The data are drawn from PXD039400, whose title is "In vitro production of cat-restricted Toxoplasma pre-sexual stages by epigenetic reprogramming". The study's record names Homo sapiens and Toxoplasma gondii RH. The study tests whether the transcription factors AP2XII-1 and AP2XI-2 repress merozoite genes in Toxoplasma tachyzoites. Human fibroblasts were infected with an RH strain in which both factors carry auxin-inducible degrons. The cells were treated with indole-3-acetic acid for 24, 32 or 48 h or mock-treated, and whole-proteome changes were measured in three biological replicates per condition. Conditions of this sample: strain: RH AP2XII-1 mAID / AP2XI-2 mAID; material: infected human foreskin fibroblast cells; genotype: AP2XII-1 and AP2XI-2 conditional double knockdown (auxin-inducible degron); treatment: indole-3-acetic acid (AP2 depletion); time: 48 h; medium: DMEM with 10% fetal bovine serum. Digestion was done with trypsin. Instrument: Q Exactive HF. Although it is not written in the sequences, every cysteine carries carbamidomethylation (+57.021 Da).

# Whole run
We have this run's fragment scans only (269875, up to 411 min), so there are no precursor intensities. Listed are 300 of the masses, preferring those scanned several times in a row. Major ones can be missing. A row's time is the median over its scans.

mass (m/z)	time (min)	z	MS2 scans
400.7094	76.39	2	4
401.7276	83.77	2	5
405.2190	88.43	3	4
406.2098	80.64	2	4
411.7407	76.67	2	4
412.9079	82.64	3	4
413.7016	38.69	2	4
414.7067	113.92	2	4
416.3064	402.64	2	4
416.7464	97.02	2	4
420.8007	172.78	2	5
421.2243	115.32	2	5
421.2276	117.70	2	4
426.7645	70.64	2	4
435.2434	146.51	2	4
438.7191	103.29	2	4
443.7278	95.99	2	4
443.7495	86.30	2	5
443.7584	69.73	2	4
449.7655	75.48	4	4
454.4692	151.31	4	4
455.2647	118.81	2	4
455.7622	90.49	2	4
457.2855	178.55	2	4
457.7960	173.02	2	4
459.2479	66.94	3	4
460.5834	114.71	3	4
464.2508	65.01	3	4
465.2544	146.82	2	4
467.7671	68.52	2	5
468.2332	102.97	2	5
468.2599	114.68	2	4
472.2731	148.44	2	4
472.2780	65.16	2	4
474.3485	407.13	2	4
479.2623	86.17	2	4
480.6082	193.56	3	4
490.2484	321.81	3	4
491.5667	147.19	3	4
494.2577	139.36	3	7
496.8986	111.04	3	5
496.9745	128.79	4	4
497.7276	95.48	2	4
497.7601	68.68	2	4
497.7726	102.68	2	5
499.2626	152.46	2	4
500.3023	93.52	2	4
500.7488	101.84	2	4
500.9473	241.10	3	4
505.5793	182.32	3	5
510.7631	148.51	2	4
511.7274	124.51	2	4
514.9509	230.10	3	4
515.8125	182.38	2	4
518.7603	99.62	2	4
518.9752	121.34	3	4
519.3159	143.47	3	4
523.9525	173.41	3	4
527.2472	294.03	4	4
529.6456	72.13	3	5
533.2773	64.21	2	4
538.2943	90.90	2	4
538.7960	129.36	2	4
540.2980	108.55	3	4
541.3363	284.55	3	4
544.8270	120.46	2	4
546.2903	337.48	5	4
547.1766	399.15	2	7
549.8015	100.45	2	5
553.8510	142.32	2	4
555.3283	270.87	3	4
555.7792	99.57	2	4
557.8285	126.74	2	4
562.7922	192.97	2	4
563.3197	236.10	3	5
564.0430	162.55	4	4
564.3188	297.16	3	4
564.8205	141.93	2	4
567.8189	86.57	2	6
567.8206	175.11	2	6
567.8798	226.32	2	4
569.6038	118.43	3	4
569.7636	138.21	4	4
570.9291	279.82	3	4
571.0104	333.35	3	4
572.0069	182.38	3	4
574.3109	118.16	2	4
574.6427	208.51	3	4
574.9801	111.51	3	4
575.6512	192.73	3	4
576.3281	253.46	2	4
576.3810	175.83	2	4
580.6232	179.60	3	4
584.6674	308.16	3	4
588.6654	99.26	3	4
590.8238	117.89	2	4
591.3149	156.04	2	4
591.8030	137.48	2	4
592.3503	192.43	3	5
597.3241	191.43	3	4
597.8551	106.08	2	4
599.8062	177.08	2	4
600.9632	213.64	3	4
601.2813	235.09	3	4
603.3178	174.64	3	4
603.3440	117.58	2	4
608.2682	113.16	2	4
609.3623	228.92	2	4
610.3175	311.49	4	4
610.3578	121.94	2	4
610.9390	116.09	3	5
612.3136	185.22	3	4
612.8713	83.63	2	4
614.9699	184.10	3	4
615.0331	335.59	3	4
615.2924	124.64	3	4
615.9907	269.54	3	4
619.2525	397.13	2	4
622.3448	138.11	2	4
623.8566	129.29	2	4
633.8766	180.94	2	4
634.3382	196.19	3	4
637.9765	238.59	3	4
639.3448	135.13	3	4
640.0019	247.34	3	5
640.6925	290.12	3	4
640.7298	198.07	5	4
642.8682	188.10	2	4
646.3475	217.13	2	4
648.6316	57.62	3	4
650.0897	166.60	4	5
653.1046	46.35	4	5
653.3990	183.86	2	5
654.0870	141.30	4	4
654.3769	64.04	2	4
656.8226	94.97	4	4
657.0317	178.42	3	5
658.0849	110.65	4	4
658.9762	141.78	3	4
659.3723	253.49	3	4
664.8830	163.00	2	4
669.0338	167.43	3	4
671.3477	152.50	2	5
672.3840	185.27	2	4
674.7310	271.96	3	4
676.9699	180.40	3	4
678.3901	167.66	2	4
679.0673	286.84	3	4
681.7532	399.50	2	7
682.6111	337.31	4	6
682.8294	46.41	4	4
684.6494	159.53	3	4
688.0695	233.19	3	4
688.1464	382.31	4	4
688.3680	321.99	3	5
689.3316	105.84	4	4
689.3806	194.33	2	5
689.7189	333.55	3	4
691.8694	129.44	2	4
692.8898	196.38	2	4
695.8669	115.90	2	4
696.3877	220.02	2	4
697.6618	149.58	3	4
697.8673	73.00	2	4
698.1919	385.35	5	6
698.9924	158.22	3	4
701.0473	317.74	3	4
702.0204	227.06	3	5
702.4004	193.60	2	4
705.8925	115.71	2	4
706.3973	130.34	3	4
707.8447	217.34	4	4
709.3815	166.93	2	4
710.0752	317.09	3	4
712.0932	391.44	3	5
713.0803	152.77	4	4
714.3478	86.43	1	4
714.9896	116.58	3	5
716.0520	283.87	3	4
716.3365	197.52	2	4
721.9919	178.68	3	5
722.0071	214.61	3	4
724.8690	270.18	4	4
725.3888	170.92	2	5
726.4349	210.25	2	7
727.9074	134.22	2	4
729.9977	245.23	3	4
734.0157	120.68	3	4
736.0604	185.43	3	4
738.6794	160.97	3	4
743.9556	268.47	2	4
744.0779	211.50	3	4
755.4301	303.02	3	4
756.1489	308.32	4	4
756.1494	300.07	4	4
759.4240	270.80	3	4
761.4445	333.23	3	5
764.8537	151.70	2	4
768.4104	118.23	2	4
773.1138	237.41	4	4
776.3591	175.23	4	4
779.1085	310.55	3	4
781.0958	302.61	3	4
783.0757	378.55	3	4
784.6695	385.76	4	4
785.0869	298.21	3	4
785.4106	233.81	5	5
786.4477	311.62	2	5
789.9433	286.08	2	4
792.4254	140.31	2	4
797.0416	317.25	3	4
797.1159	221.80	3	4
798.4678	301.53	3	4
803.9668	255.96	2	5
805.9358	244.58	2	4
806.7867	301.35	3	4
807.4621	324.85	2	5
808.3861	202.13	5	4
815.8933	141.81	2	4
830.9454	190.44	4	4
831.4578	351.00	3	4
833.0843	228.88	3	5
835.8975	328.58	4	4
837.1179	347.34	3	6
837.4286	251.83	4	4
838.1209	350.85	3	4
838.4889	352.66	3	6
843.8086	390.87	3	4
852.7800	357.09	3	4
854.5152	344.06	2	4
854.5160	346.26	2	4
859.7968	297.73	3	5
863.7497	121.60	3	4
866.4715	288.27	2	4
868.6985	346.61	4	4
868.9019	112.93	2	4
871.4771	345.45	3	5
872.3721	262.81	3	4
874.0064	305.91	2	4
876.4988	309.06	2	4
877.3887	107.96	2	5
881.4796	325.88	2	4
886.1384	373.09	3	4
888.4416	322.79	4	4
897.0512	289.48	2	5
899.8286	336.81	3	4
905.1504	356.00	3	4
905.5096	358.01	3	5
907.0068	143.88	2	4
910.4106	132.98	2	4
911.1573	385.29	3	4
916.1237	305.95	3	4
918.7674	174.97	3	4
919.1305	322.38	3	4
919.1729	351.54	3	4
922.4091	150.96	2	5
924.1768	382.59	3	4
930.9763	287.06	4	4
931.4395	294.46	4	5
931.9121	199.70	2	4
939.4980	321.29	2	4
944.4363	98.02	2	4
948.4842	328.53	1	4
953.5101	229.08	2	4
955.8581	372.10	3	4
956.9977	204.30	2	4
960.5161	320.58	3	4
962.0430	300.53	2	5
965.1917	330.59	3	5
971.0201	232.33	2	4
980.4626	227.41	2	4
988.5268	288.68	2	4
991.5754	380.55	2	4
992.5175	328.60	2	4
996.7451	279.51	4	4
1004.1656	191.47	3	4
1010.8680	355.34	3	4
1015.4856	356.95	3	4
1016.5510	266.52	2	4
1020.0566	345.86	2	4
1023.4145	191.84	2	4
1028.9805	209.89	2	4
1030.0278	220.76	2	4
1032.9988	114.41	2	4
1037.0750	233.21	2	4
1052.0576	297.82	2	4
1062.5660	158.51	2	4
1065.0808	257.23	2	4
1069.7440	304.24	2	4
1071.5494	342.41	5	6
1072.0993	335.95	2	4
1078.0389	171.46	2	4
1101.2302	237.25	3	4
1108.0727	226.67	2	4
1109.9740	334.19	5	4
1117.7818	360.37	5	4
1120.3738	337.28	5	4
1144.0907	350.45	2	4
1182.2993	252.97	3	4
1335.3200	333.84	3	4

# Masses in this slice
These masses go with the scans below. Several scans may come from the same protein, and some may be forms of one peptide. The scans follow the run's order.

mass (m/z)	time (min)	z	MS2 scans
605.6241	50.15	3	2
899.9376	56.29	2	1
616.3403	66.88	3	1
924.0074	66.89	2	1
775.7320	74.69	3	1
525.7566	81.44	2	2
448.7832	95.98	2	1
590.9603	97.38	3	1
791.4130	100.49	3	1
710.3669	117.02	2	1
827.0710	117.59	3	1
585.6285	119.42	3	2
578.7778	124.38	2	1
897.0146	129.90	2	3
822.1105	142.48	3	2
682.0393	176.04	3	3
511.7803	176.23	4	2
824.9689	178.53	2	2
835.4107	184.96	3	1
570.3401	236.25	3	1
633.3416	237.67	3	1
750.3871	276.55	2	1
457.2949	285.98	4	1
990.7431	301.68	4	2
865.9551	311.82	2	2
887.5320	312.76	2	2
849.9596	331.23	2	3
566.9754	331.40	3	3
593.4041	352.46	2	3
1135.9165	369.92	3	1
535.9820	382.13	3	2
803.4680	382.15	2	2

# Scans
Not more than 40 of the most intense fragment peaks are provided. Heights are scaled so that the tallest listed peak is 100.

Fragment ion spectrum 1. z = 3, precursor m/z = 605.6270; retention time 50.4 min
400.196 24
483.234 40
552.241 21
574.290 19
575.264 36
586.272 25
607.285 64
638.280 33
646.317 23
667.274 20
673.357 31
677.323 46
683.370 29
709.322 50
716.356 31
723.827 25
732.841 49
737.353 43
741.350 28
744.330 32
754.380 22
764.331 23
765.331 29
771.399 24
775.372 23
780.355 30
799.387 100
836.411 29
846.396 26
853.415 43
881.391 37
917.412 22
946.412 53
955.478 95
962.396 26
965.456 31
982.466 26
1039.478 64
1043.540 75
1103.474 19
Fragment ions:
y5 667.274
y6 +L 780.355
y7 +H 917.412
y9 +GE 1103.474
y9^2+ 552.241
y12^2+ +SVQ 709.322
y6-CH4SO 716.356
y7-CH4SO 853.415
y9-CH4SO 1039.478
y12-CH4SO^2+ 677.323
b12-NH3^2+ 646.317
Best candidate: AVVQSVQGEHLCNAM[Oxidation]R, strong, 90%

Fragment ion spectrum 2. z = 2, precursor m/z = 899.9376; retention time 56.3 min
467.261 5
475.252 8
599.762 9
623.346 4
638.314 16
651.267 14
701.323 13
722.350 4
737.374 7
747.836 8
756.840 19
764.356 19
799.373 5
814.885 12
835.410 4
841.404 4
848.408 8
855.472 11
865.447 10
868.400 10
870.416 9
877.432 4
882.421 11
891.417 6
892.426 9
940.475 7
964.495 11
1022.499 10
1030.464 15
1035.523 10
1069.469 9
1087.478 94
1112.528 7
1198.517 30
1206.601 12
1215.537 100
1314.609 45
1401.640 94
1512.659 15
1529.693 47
Against scan 1, the neutral mass is about 16.00 Da lighter. Moved by the same mass, divided by the ion's charge: scan 1's y5 to 651.267, y6 to 764.356, y9 to 1087.478, y12^2+ to 701.323.
Fragment ions:
y5 651.267
y6 +L 764.356
y8 +EH 1030.464
y9 +G 1087.478
y10 +Q 1215.537
y11 +V 1314.609
y12 +S 1401.640
y12^2+ 701.323
y13 +Q 1529.693
y14^2+ +V 814.885
b10 1035.523
y9-H2O 1069.469
y10-NH3 1198.517
y10-NH3^2+ 599.762
y13-NH3 1512.659
y13-NH3^2+ 756.840
b5-H2O 467.261
parent-NH3^2+ 891.417
Best candidate: AVVQSVQGEHLCNAMR, very strong, 99%

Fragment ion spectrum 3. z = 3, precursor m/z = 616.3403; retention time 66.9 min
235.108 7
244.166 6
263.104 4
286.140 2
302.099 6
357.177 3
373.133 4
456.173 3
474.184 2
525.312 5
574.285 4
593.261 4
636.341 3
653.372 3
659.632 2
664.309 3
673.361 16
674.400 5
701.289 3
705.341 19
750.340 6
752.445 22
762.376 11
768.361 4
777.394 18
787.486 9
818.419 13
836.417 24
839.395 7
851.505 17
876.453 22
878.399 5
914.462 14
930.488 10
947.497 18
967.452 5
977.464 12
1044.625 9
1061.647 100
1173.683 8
Fragment ions:
y4 525.312
y5 +Q 653.372
y6 +V 752.445
y7 +V 851.505
y9 +PL 1061.647
y5-NH3 636.341
y9-NH3 1044.625
b8-H2O 768.361
internal-ADD 302.099
internal-ADDA 373.133
internal-PLVVQH 674.400
Best candidate: LADDAATQPLVVQHIQK, strong, 90%

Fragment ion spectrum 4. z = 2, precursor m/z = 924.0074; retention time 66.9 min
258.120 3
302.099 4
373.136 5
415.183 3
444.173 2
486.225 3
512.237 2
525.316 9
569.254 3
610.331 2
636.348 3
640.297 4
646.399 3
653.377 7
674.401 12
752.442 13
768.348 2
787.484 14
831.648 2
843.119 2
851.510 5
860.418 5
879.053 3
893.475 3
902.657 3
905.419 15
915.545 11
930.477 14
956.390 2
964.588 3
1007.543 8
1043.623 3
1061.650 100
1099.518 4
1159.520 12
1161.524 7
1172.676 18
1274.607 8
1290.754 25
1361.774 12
Same neutral mass as scan 3, in a different charge state and at about the same time. Shared peaks include scan 3's y4, y5, y6, y7 and y9.
Fragment ions:
y4 525.316
y5 +Q 653.377
y6 +V 752.442
y7 +V 851.510
y8 +L 964.588
y9 +P 1061.650
y11 +TQ 1290.754
y12 +A 1361.774
b4 415.183
b5 +A 486.225
y5-NH3 636.348
y10-NH3 1172.676
b7-H2O 640.297
b8-H2O 768.348
internal-ADD 302.099
internal-ADDA 373.136
internal-PLVVQH 674.401
Best candidate: LADDAATQPLVVQHIQK, very strong, 99%

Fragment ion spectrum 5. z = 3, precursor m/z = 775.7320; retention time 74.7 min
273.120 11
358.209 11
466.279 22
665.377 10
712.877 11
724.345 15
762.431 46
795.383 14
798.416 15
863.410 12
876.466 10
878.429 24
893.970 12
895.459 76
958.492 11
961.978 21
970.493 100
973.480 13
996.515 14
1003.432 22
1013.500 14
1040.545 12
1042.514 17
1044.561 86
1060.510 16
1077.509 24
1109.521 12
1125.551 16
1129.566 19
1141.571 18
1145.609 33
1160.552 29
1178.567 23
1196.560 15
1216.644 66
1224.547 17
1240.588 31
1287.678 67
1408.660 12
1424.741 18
Fragment ions:
y4 466.279
y7 +GAA 665.377
y8 +P 762.431
y9 +N 876.466
y11 +PA 1044.561
y12 +T 1145.609
y13 +A 1216.644
y14 +A 1287.678
y15 +H 1424.741
y15^2+ 712.877
y20^2+ 970.493
b4 273.120
y20-NH3^2+ 961.978
Best candidate: SAGGIPSSPFHAATPANPGAAPPPR, strong, 90%

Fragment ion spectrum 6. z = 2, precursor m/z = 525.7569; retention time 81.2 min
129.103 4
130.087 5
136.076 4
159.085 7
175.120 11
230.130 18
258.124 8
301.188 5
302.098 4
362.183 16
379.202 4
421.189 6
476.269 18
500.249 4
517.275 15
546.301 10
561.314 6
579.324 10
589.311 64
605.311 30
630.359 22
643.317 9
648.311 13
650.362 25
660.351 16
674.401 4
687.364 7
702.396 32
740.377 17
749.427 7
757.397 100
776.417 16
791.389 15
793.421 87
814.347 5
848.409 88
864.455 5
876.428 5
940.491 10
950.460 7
Fragment ions:
y1 +R 175.120
y4 +AVM 476.269
y5 +E 605.311
y6 +W 791.389
y7 +G 848.409
Best candidate: TTGWEAVMR, very strong, 99%

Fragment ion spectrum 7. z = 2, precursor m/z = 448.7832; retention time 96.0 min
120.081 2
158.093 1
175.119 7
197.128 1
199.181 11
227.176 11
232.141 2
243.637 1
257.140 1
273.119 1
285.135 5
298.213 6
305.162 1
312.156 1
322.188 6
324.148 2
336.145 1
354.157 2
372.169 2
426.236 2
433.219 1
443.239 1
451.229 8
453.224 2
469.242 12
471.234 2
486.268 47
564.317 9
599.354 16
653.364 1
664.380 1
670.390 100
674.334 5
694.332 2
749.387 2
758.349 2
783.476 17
Fragment ions:
y1 +R 175.119
y4 +PVD 486.268
y4^2+ 243.637
y5 +L 599.354
y6 +A 670.390
y7 +L 783.476
b2 +LL 227.176
b3 +A 298.213
y1-NH3 158.093
y2-NH3 273.119
y4-NH3 469.242
y6-NH3 653.364
a2 199.181
internal-PV 197.128
internal-PVD 312.156
Best candidate: LLALPVDR, very strong, 99%

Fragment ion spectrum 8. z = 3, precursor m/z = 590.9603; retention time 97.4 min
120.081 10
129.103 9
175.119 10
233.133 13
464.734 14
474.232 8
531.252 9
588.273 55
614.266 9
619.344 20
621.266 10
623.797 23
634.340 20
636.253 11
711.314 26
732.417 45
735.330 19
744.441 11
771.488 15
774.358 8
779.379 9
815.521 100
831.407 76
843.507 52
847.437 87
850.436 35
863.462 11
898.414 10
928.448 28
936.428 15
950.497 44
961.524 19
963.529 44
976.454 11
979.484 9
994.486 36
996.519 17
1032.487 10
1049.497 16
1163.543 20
Fragment ions:
y1 +R 175.119
y4 +PSD 474.232
y5 +G 531.252
y6 +G 588.273
y7 +F 735.330
y9 +SN 936.428
y10 +L 1049.497
y11 +N 1163.543
y10-NH3 1032.487
a2 233.133
imm. F 120.081
Best candidate: M[Oxidation]LPLHNLSNFGGPSDR, very strong, 99%
Likely interfering peptide: LLYRPTVPPLCQDAK, charge 3, m/z 590.99; its peaks: y5 621.266, b6 744.441, y7 831.407, b7 843.507

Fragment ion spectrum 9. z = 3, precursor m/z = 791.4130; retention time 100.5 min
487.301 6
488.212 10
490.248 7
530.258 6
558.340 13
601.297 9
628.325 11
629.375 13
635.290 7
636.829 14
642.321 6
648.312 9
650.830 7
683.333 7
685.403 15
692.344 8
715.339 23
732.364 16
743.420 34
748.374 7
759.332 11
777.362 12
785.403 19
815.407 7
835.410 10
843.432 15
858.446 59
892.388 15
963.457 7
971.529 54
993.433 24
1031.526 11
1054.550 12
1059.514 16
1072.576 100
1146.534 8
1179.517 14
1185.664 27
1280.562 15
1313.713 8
Fragment ions:
y5 487.301
y6 +A 558.340
y7 +A 629.375
y8 +N 743.420
y9 +D 858.446
y10 +L 971.529
y11 +T 1072.576
y12 +L 1185.664
y13 +Q 1313.713
b4 488.212
b5 +L 601.297
b6 +N 715.339
b7 +K 843.432
b9 +SE 1059.514
b9^2+ 530.258
b11^2+ +QL 650.830
b14^2+ +TLD 815.407
b11-NH3^2+ 642.321
b12-H2O^2+ 692.344
parent-H2O^3+ 785.403
Best candidate: SREDLNKSEQLTLDNAAAAVAR, very strong, 99%

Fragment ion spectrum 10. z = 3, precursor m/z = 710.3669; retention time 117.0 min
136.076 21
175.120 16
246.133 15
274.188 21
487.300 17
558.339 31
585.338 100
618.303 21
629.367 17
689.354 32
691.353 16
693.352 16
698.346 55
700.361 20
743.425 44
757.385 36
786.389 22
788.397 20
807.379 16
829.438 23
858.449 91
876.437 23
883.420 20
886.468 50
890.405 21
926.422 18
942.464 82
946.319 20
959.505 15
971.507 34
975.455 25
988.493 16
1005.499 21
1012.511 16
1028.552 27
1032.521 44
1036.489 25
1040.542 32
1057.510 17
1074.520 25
Relative to scan 9, this peptide measures about 243.14 Da lighter. Shared peaks include scan 9's y5, y6, y7, y8 and y9.
Fragment ions:
y1 +R 175.120
y5 487.300
y6 +A 558.339
y7 +A 629.367
y8 +N 743.425
y9 +D 858.449
y16^2+ 829.438
y17^2+ +N 886.468
b9 1057.510
b14^2+ 786.389
b18^2+ 942.464
b8-H2O 926.422
Best candidate: EDLNKSEQLTLDNAAAAVAR, very strong, 99%

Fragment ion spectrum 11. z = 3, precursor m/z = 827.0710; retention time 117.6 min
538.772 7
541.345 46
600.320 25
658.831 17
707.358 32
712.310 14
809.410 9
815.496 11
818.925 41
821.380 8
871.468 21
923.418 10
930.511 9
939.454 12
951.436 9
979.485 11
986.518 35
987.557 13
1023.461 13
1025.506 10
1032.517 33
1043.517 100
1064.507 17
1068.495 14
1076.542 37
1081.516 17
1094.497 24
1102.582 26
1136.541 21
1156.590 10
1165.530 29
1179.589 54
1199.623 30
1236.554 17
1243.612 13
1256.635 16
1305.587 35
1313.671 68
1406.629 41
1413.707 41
Fragment ions:
y5 541.345
y8 +SQD 871.468
y10 +GD 1043.517
y11 +I 1156.590
y12 +S 1243.612
b6 712.310
b9 +PDV 1023.461
b10 +A 1094.497
b11 +A 1165.530
b12 +A 1236.554
y10-H2O 1025.506
b13-H2O 1305.587
parent-NH3^3+ 821.380
Best candidate: SLDCVHPDVAAASIGDSQDPVGLR, strong, 90%

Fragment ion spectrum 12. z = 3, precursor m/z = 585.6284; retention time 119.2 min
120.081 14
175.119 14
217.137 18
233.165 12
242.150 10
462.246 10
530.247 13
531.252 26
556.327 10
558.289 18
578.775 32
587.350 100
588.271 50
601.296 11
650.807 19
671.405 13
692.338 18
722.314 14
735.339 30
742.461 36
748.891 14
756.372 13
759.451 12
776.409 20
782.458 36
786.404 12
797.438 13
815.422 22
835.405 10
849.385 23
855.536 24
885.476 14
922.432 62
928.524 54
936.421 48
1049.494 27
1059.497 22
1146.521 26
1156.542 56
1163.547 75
Against scan 8, this peptide measures about 16.00 Da lighter. Shared peaks include that scan's y1, y5, y6, y7, y9, y10 and y11.
Fragment ions:
y1 +R 175.119
y5 531.252
y6 +G 588.271
y7 +F 735.339
y8 +N 849.385
y9 +S 936.421
y10 +L 1049.494
y11 +N 1163.547
y12^2+ +H 650.807
y11-NH3 1146.521
a2 217.137
internal-PLHN 462.246
imm. F 120.081
Best candidate: MLPLHNLSNFGGPSDR, very strong, 99%

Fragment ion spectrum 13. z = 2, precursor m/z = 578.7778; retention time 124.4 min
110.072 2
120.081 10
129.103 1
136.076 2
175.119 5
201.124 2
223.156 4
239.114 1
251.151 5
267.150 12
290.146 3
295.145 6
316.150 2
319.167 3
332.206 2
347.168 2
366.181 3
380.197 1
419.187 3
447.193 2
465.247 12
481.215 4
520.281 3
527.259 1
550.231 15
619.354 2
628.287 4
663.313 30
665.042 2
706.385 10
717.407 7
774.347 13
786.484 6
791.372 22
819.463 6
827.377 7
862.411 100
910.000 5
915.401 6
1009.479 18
Fragment ions:
y1 +R 175.119
y2 +D 290.146
y3 +E 419.187
y4 +M 550.231
y5 +L 663.313
y6 +Q 791.372
y7 +A 862.411
y8 +F 1009.479
b2 +FF 295.145
b3 +A 366.181
y6-NH3 774.347
a2 267.150
imm. F 120.081
Best candidate: FFAQLMEDR, very strong, 99%
Likely interfering peptide: THNGAFTGEISVEMIK, charge 3, m/z 578.62; its peaks: b2 239.114, b5 481.215, y4 520.281, y5 619.354, b6 628.287, y6 706.385, y7 819.463, b9 915.401

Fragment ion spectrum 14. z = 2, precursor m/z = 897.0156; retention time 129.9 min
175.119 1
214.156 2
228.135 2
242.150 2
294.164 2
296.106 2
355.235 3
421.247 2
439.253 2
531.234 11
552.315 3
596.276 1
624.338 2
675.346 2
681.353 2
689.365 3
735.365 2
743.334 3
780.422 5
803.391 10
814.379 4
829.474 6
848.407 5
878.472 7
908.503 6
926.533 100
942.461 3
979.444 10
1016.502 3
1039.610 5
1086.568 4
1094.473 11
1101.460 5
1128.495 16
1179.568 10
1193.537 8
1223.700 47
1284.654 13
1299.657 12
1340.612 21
Fragment ions:
y8 829.474
y9 +P 926.533
y10 +L 1039.610
y12 +PS 1223.700
b2 +QL 242.150
b3 +L 355.235
b4-NH3 439.253
b5-H2O 552.315
a2 214.156
internal-PPSTLQ 624.338
Best candidate: QLLTNPSLPPSTLQGVK, strong, 90%

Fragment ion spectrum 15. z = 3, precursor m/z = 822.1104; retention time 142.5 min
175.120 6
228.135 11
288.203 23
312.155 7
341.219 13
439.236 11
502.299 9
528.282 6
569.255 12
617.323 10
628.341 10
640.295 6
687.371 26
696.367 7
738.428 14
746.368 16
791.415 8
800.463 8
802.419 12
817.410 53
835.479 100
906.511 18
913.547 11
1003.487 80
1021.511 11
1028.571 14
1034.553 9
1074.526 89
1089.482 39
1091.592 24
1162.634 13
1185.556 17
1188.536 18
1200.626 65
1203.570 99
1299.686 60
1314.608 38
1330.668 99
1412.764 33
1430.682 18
Fragment ions:
y1 +R 175.120
y6 738.428
y7 +P 835.479
y8 +A 906.511
y11 +GGA 1091.592
y12 +A 1162.634
b5 528.282
b7 +PA 696.367
b10 +PPM 1021.511
b3-NH3 312.155
b4-H2O 439.236
b10-H2O 1003.487
Best candidate: SQLQAPAPPMIPAAGGAAPPLQQPR, strong, 90%

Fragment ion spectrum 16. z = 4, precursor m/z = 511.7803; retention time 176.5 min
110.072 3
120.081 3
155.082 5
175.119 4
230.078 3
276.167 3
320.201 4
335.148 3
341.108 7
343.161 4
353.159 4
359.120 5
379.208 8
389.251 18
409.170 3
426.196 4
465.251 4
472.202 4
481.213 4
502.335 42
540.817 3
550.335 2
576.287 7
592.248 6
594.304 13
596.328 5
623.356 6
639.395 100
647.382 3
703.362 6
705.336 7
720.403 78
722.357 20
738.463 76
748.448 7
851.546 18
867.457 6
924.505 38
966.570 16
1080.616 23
Fragment ions:
y1 +R 175.119
y2 +T 276.167
y3 +I 389.251
y4 +I 502.335
y5 +H 639.395
y5^2+ 320.201
y6 +V 738.463
y7 +I 851.546
y8 +D 966.570
y9 +N 1080.616
y9^2+ 540.817
b3 +LQH 379.208
b5 +SQ 594.304
b6 +Q 722.357
b12^2+ 703.362
y10-H2O^2+ 596.328
b5-H2O 576.287
b6-NH3 705.336
internal-ND 230.078
internal-QHS-H2O 335.148
internal-END-H2O 341.108
internal-NDI 343.161
internal-QHS 353.159
internal-END 359.120
internal-LEND 472.202
internal-QHSQ 481.213
imm. H 110.072
Best candidate: LQHSQQLENDIVHIITR, very strong, 99%

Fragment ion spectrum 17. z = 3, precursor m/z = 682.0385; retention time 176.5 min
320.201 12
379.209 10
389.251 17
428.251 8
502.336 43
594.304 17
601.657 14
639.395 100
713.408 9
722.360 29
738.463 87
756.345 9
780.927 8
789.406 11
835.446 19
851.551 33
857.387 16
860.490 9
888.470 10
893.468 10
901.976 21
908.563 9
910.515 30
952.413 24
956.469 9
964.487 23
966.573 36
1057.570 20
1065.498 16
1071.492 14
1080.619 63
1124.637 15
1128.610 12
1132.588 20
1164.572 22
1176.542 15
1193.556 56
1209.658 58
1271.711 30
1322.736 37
Same neutral mass as scan 16, at another charge and at about the same time. The peaks in common include that scan's y3, y4, y5, y5^2+, y6, y7, y8 and y9.
Fragment ions:
y3 +ITR 389.251
y4 +I 502.336
y5 +H 639.395
y5^2+ 320.201
y6 +V 738.463
y7 +I 851.551
y8 +D 966.573
y9 +N 1080.619
y10 +E 1209.658
y11 +L 1322.736
y15^2+ 901.976
y15^3+ 601.657
b3 +LQH 379.209
b5 +SQ 594.304
b6 +Q 722.360
b7 +L 835.446
b8 +E 964.487
b10 +ND 1193.556
y13-H2O^2+ 780.927
y15-NH3^2+ 893.468
Best candidate: LQHSQQLENDIVHIITR, very strong, 99%

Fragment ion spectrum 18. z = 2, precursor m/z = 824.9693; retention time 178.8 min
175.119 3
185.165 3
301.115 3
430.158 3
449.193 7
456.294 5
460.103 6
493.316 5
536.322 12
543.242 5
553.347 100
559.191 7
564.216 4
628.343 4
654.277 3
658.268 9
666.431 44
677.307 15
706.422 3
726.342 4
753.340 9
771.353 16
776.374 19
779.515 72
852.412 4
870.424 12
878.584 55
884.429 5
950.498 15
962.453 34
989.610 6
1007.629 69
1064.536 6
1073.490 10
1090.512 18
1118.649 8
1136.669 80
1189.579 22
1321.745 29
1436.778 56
Fragment ions:
y1 +R 175.119
y4 +PAL 456.294
y5 +P 553.347
y6 +L 666.431
y7 +I 779.515
y8 +V 878.584
y9 +E 1007.629
y10 +E 1136.669
y12 +GQ 1321.745
y13 +D 1436.778
b7 771.353
b8 +V 870.424
y5-NH3 536.322
y9-H2O 989.610
y10-H2O 1118.649
b7-H2O 753.340
b8-H2O 852.412
a2 185.165
internal-DGQ 301.115
internal-DGQE 430.158
Best candidate: VLDGQEEVILPPALR, very strong, 99%

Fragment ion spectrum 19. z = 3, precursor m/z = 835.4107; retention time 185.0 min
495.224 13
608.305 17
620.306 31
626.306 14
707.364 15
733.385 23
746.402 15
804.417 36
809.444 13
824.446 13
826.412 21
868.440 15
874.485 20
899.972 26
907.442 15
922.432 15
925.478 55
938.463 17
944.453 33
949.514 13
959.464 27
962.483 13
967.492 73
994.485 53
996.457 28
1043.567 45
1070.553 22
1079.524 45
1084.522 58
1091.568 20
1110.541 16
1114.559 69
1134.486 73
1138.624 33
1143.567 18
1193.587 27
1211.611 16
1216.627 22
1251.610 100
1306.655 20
Fragment ions:
y8 620.306
y9 +L 733.385
y10 +A 804.417
y11 +Y 967.492
y12 +F 1114.559
y13 +H 1251.610
y13^2+ 626.306
y19^2+ 944.453
b9 996.457
y24-NH3^2+ 1193.587
b18-H2O^2+ 962.483
Best candidate: TM[Oxidation]VGIVTYDSAVHFYALGSASGGGK, strong, 90%

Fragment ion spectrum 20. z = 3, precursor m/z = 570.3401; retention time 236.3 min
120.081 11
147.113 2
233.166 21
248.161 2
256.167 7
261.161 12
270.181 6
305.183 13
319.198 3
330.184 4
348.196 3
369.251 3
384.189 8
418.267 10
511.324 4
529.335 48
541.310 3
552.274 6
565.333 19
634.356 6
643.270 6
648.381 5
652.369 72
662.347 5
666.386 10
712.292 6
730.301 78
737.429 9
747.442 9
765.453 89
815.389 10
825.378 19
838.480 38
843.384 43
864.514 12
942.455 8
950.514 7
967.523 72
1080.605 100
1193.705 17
Fragment ions:
y1 +K 147.113
y3 +TA 319.198
y5 +PL 529.335
y7 +AH 737.429
y8 +T 838.480
y9 +E 967.523
y10 +L 1080.605
b2 +FL 261.161
y5-H2O 511.324
y5-H2O^2+ 256.167
y6-H2O 648.381
a2 233.166
internal-LVG 270.181
internal-LVGV 369.251
imm. F 120.081
Best candidate: FLVGVILETAHPLTAK, very strong, 99%
Likely interfering peptide: SPAQSSGDLVLSFLGTK, charge 3, m/z 569.64; its peaks: y2 248.161, y3 305.183, b4 384.189, y4 418.267, y5 565.333, y6 652.369, b8 730.301, y7 765.453, b9 843.384, b10 942.455

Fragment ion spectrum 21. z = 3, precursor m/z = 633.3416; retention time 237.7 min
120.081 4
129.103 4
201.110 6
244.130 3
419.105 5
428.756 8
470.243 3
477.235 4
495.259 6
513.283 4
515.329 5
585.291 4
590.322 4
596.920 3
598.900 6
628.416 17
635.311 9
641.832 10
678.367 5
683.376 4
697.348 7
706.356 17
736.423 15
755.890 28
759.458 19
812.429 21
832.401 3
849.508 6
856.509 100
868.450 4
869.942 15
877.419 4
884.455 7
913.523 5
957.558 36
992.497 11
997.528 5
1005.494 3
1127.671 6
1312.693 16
Fragment ions:
y4 495.259
y7 +EFI 884.455
y11 1312.693
b7 683.376
b8-H2O 812.429
imm. F 120.081
Best candidate: EAVASKPFALEFINSKF, strong, 90%

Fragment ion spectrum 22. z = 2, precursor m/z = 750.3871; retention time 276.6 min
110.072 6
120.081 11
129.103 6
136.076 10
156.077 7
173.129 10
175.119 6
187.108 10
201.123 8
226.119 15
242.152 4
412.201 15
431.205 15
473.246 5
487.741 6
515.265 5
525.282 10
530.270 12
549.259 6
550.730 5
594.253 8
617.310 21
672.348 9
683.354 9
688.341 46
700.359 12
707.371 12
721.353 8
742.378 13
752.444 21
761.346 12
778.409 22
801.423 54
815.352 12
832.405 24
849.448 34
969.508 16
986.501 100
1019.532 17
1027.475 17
Fragment ions:
y1 +H 156.077
y4 +FGA 431.205
y5 +V 530.270
y6 +S 617.310
y7 +A 688.341
y8 +L 801.423
b2 +SI 201.123
y9-H2O 969.508
a2 173.129
internal-PQWL 525.282
internal-PQWLAS 683.354
imm. H 110.072
imm. F 120.081
Best candidate: SISPQWLASVFGAH, very strong, 99%

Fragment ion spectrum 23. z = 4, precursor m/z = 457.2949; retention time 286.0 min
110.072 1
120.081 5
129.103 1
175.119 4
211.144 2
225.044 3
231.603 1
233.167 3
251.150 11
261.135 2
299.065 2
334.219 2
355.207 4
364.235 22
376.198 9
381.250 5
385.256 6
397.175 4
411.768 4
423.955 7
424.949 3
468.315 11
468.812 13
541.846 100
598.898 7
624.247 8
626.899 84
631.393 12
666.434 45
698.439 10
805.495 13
Fragment ions:
y1 +R 175.119
y3 +PI 385.256
y6 +PLA 666.434
y7^2+ +R 411.768
y8^2+ +I 468.315
y9^2+ +F 541.846
y11^2+ +GL 626.899
b2 +LH 251.150
b3 +L 364.235
b6 +PIG 631.393
internal-LP 211.144
internal-LPIG 381.250
imm. H 110.072
imm. F 120.081
Best candidate: LHLPIGLFIRPLAPIR, very strong, 99%

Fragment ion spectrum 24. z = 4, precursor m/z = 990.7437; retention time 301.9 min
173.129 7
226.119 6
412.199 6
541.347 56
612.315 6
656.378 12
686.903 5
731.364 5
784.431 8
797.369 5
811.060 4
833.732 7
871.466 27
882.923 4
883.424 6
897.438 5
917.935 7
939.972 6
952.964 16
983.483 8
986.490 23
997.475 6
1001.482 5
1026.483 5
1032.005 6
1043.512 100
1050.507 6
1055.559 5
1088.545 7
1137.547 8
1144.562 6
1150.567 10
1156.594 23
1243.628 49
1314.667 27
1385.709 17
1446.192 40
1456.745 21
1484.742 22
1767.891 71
Relative to scan 11, this peptide measures about 1480.75 Da heavier. The peaks in common include scan 11's y5, y8, y10, y11 and y12.
Fragment ions:
y5 541.347
y6 +D 656.378
y7 +Q 784.431
y8 +S 871.466
y9 +D 986.490
y10 +G 1043.512
y11 +I 1156.594
y12 +S 1243.628
y13 +A 1314.667
y14 +A 1385.709
y15 +A 1456.745
y18 +PDV 1767.891
y28^2+ 1446.192
y29^3+ +V 997.475
y30^3+ +S 1026.483
a2 173.129
internal-PQ 226.119
internal-PQW 412.199
Best candidate: SISPQWLASVFGAHSLDCVHPDVAAASIGDSQDPVGLR, strong, 90%

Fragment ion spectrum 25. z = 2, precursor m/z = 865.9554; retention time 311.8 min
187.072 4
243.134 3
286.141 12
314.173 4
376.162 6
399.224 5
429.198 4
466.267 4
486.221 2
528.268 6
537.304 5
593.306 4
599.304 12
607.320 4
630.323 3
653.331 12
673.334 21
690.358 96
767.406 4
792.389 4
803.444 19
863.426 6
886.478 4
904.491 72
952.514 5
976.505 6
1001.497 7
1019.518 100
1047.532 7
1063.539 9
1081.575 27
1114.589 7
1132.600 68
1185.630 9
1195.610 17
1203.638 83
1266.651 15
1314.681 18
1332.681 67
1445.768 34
Fragment ions:
y4 593.306
y5 +P 690.358
y6 +I 803.444
y7 +T 904.491
y8 +D 1019.518
y9 +L 1132.600
y10 +A 1203.638
y11 +E 1332.681
y12 +L 1445.768
b2 +DA 187.072
b3 +V 286.141
b4 +L 399.224
b5 +E 528.268
b6 +A 599.304
y2-NH3 376.162
y5-NH3 673.334
y7-H2O 886.478
y9-H2O 1114.589
y10-H2O 1185.630
y11-H2O 1314.681
internal-LE 243.134
internal-LEA 314.173
internal-EALD 429.198
Best candidate: DAVLEALDTIPSLW[Dioxidation]R, strong, 85% / something unlisted, very weak, 15%

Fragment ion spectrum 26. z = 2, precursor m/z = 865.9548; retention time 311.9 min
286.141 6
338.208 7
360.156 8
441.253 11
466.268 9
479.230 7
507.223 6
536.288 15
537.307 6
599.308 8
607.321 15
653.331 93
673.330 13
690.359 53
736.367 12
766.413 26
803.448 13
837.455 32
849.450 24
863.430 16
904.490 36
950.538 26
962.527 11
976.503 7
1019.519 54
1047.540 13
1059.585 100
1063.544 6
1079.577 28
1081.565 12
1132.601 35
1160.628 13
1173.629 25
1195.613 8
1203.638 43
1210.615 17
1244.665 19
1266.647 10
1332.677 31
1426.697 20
Same precursor as scan 25 and at about the same time. The peaks in common include that scan's b6, y5, y6, y7, y8, y9, y10 and y11.
Fragment ions:
y5 690.359
y6 +I 803.448
y7 +T 904.490
y8 +D 1019.519
y9 +L 1132.601
y10 +A 1203.638
y11 +E 1332.677
b3 +DAV 286.141
b6 +LEA 599.308
y5-NH3 673.330
Best candidate: DAVLEALDTIPSLW[Dioxidation]R, strong, 85% / something unlisted, very weak, 15%

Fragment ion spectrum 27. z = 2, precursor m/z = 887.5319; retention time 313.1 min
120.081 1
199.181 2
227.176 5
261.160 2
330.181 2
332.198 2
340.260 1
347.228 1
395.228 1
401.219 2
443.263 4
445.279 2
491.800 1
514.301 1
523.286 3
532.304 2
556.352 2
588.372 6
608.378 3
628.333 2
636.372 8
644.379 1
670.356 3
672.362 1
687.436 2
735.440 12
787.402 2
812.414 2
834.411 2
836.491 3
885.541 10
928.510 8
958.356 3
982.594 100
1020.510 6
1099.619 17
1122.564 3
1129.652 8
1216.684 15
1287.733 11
Fragment ions:
y3 +VTK 347.228
y6 +GAL 588.372
y7 +V 687.436
y9 +PT 885.541
y10 +P 982.594
y10^2+ 491.800
y11 +F 1129.652
y12 +S 1216.684
y13 +A 1287.733
b2 +IL 227.176
b3 +L 340.260
a2 199.181
internal-LF 261.160
internal-LFA 332.198
internal-PPTV 395.228
internal-LLFA 445.279
internal-PPTVGA 523.286
imm. F 120.081
Best candidate: ILLFASFPPTVGALVTK, very strong, 99%

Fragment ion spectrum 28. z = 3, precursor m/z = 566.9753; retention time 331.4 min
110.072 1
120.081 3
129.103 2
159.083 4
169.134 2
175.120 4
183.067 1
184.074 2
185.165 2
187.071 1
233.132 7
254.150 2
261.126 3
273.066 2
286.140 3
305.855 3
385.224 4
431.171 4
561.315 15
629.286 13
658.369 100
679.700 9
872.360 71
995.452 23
Compared with scan 25, this peptide measures about 31.99 Da lighter. Shared peaks include that scan's b2 and b3. Moved by the same mass: scan 25's y4 to 561.315, y5 to 658.369.
Fragment ions:
y1 +R 175.120
y4 +SLW 561.315
y5 +P 658.369
b2 +DA 187.071
b3 +V 286.140
Best candidate: DAVLEALDTIPSLWR, strong, 90%

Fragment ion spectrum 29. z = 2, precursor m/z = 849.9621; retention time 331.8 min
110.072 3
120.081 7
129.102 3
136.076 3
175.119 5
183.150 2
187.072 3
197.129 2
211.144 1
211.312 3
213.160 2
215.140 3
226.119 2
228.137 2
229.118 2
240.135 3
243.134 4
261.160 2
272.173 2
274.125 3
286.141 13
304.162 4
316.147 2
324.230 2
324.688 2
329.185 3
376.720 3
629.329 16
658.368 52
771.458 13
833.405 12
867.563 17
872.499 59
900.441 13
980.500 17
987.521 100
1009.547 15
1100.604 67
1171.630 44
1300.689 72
The same neutral mass as scan 28, in a different charge state and at about the same time. Recurring here: that scan's b2, b3, y1 and y5.
Fragment ions:
y1 +R 175.119
y5 658.368
y6 +I 771.458
y7 +T 872.499
y8 +D 987.521
y9 +L 1100.604
y10 +A 1171.630
y11 +E 1300.689
b2 +DA 187.072
b3 +V 286.141
internal-IP-CO 183.150
internal-TI-H2O 197.129
internal-IP 211.144
internal-VL 213.160
internal-TI 215.140
internal-LD 229.118
internal-LE 243.134
Best candidate: DAVLEALDTIPSLWR, very strong, 99%

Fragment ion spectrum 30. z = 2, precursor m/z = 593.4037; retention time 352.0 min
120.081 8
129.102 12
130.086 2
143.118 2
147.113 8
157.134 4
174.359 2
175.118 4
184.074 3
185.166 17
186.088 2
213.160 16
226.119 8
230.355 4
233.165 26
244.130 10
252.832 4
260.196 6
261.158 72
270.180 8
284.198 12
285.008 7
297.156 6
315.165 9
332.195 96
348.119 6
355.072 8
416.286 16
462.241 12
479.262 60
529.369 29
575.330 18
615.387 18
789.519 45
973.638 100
Fragment ions:
y1 +K 147.113
y2 +L 260.196
y4 +GV 416.286
y5 +L 529.369
y7 +FI 789.519
y9 +AL 973.638
b2 +LV 213.160
b3 +A 284.198
y1-H2O 129.102
y1-NH3 130.086
a2 185.166
internal-LGV 270.180
internal-ALF 332.195
imm. F 120.081
Best candidate: LVALFILGVLK, very strong, 99%

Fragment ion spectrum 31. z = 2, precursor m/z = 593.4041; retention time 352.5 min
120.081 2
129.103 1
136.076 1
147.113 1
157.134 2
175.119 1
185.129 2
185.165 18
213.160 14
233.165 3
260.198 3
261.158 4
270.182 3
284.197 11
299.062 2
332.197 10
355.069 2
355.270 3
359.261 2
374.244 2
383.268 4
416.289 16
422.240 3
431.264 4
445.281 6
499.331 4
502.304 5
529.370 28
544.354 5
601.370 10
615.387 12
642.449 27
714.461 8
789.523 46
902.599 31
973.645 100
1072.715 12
The same precursor as scan 30. Shared peaks include that scan's b2, b3, y1, y2, y4, y5, y7 and y9.
Fragment ions:
y1 +K 147.113
y2 +L 260.198
y3 +V 359.261
y4 +G 416.289
y5 +L 529.370
y6 +I 642.449
y7 +F 789.523
y8 +L 902.599
y9 +A 973.645
y10 +V 1072.715
b2 +LV 213.160
b3 +A 284.197
b5 +LF 544.354
y1-H2O 129.103
a2 185.165
internal-AL-CO 157.134
internal-AL 185.129
internal-LF-CO 233.165
internal-LF 261.158
internal-LGV 270.182
internal-ALF 332.197
internal-LFI 374.244
internal-ILGV 383.268
internal-VALF 431.264
internal-ALFI 445.281
imm. F 120.081
Best candidate: LVALFILGVLK, very strong, 99%

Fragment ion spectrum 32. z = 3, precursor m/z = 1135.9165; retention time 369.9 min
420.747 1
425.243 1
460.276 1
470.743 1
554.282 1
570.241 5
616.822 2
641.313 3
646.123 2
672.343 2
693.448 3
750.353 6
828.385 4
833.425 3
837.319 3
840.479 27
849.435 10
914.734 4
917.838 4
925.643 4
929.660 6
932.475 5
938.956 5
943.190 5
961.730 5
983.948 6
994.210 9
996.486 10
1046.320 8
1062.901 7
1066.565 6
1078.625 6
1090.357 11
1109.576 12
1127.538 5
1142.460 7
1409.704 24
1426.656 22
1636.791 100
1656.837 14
Fragment ions:
y6 750.353
y7 +V 849.435
y8 +F 996.486
y9 +L 1109.576
y12 +SDD 1426.656
y14 +PL 1636.791
b6 693.448
b7 +M[Oxidation] 840.479
b7^2+ 420.747
b9 +PE 1066.565
b12 +IDD 1409.704
internal-PEIDD 570.241
internal-PLSDDL 641.313
Best candidate: RPQVLVM[Oxidation]PEIDDVFLPLSDDLFVNFAENR picked at isotope +1, strong, 90%

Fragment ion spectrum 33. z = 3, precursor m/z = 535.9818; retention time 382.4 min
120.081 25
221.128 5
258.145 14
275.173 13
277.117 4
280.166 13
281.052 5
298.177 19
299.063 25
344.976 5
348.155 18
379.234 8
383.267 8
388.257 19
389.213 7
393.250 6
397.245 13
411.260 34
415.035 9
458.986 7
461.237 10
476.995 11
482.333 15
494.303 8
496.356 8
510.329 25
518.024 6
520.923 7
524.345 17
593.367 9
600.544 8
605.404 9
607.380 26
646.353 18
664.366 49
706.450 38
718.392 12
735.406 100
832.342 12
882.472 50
Fragment ions:
y2 +QK 275.173
y3 +L 388.257
y5 +EF 664.366
y6 +A 735.406
y7 +F 882.472
b4 397.245
b5 +L 510.329
y2-NH3 258.145
y5-H2O 646.353
b4-H2O 379.234
b6-H2O 605.404
b7-H2O 706.450
a5 482.333
internal-EF 277.117
internal-PSL-H2O 280.166
internal-PSL 298.177
internal-FAE 348.155
internal-PSLL 411.260
internal-AEFL 461.237
internal-PSLLL 524.345
imm. F 120.081
Best candidate: VPSLLLTFAEFLQK, very strong, 99%

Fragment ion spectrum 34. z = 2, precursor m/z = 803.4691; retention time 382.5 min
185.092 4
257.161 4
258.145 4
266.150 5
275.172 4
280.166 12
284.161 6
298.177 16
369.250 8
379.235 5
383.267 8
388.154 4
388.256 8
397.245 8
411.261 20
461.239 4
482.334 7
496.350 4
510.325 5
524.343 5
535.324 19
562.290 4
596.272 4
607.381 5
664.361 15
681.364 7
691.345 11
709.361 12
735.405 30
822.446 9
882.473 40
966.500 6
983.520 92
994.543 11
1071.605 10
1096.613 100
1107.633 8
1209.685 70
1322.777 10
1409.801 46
Same neutral mass as scan 33, in a different charge state and at about the same time. The peaks in common include scan 33's b4, b5, y2, y3, y5, y6 and y7.
Fragment ions:
y2 +QK 275.172
y3 +L 388.256
y4 +F 535.324
y5 +E 664.361
y6 +A 735.405
y7 +F 882.473
y8 +T 983.520
y9 +L 1096.613
y10 +L 1209.685
y11 +L 1322.777
y12 +S 1409.801
b3 +VPS 284.161
b4 +L 397.245
b5 +L 510.325
b10 1071.605
y2-H2O 257.161
y2-NH3 258.145
y8-NH3 966.500
b3-H2O 266.150
b4-H2O 379.235
a4 369.250
a5 482.334
internal-PS 185.092
internal-PSL-H2O 280.166
internal-PSL 298.177
internal-PSLL 411.261
internal-AEFL 461.239
internal-PSLLL 524.343
Best candidate: VPSLLLTFAEFLQK, very strong, 99%

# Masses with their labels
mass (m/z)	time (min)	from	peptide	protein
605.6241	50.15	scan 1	AVVQSVQGEHLCNAM[Oxidation]R	Putative transport protein Sec24 (B9PS36)
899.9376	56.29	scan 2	AVVQSVQGEHLCNAMR	Putative transport protein Sec24 (B9PS36)
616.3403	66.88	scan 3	LADDAATQPLVVQHIQK	HEAT repeat-containing protein (B9PGR6)
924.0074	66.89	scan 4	LADDAATQPLVVQHIQK	HEAT repeat-containing protein (B9PGR6)
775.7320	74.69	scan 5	SAGGIPSSPFHAATPANPGAAPPPR	Putative transport protein Sec24 (B9PS36)
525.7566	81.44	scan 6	TTGWEAVMR	Putative transport protein Sec24 (B9PS36)
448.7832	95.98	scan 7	LLALPVDR	Putative transport protein Sec24 (B9PS36)
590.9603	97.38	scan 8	M[Oxidation]LPLHNLSNFGGPSDR	Putative transport protein Sec24 (B9PS36)
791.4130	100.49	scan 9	SREDLNKSEQLTLDNAAAAVAR	HEAT repeat-containing protein (B9PGR6)
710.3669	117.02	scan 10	EDLNKSEQLTLDNAAAAVAR	HEAT repeat-containing protein (B9PGR6)
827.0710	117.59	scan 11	SLDCVHPDVAAASIGDSQDPVGLR	Putative transport protein Sec24 (B9PS36)
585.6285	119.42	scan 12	MLPLHNLSNFGGPSDR	Putative transport protein Sec24 (B9PS36)
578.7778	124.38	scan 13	FFAQLMEDR	Putative transport protein Sec24 (B9PS36)
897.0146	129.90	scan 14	QLLTNPSLPPSTLQGVK	HEAT repeat-containing protein (B9PGR6)
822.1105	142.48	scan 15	SQLQAPAPPMIPAAGGAAPPLQQPR	Putative transport protein Sec24 (B9PS36)
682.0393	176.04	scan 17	LQHSQQLENDIVHIITR	Putative transport protein Sec24 (B9PS36)
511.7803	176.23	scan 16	LQHSQQLENDIVHIITR	Putative transport protein Sec24 (B9PS36)
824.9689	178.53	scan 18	VLDGQEEVILPPALR	Putative transport protein Sec24 (B9PS36)
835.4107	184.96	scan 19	TM[Oxidation]VGIVTYDSAVHFYALGSASGGGK	Putative transport protein Sec24 (B9PS36)
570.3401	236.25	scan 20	FLVGVILETAHPLTAK	HEAT repeat-containing protein (B9PGR6)
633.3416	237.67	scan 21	EAVASKPFALEFINSKF	HEAT repeat-containing protein (B9PGR6)
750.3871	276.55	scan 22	SISPQWLASVFGAH	Putative transport protein Sec24 (B9PS36)
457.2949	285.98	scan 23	LHLPIGLFIRPLAPIR	Putative transport protein Sec24 (B9PS36)
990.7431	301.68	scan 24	SISPQWLASVFGAHSLDCVHPDVAAASIGDSQDPVGLR	Putative transport protein Sec24 (B9PS36)
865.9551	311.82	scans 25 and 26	DAVLEALDTIPSLW[Dioxidation]R	Putative transport protein Sec24 (B9PS36)
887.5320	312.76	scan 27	ILLFASFPPTVGALVTK	Putative transport protein Sec24 (B9PS36)
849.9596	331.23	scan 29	DAVLEALDTIPSLWR	Putative transport protein Sec24 (B9PS36)
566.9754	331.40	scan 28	DAVLEALDTIPSLWR	Putative transport protein Sec24 (B9PS36)
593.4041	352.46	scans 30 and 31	LVALFILGVLK	Putative transport protein Sec24 (B9PS36)
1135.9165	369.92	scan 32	RPQVLVM[Oxidation]PEIDDVFLPLSDDLFVNFAENR picked at isotope +1	Putative transport protein Sec24 (B9PS36)
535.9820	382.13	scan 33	VPSLLLTFAEFLQK	Putative transport protein Sec24 (B9PS36)
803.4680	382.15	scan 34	VPSLLLTFAEFLQK	Putative transport protein Sec24 (B9PS36)

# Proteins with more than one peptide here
- Scans 1, 2, 5, 6, 7, 8, 11, 12, 13, 15, 16, 17, 18, 19, 22, 23, 24, 25, 26, 27, 28, 29, 30, 31, 32, 33 and 34: 19 peptides of Putative transport protein Sec24 (BN1205_027670, B9PS36, Toxoplasma gondii). These scans cover residues 95-119, 196-211, 355-379, 381-424, 451-467, 582-607, 792-802, 824-831, 840-870, 897-934, 937-952, 966-988 and 993-1017 of its 1019 residues.
- Scans 3, 4, 9, 10, 14, 20 and 21: 6 peptides of HEAT repeat-containing protein (BN1205_024070, B9PGR6, Toxoplasma gondii). These scans cover residues 1025-1046, 1088-1120 and 1136-1169 of its 1169 residues.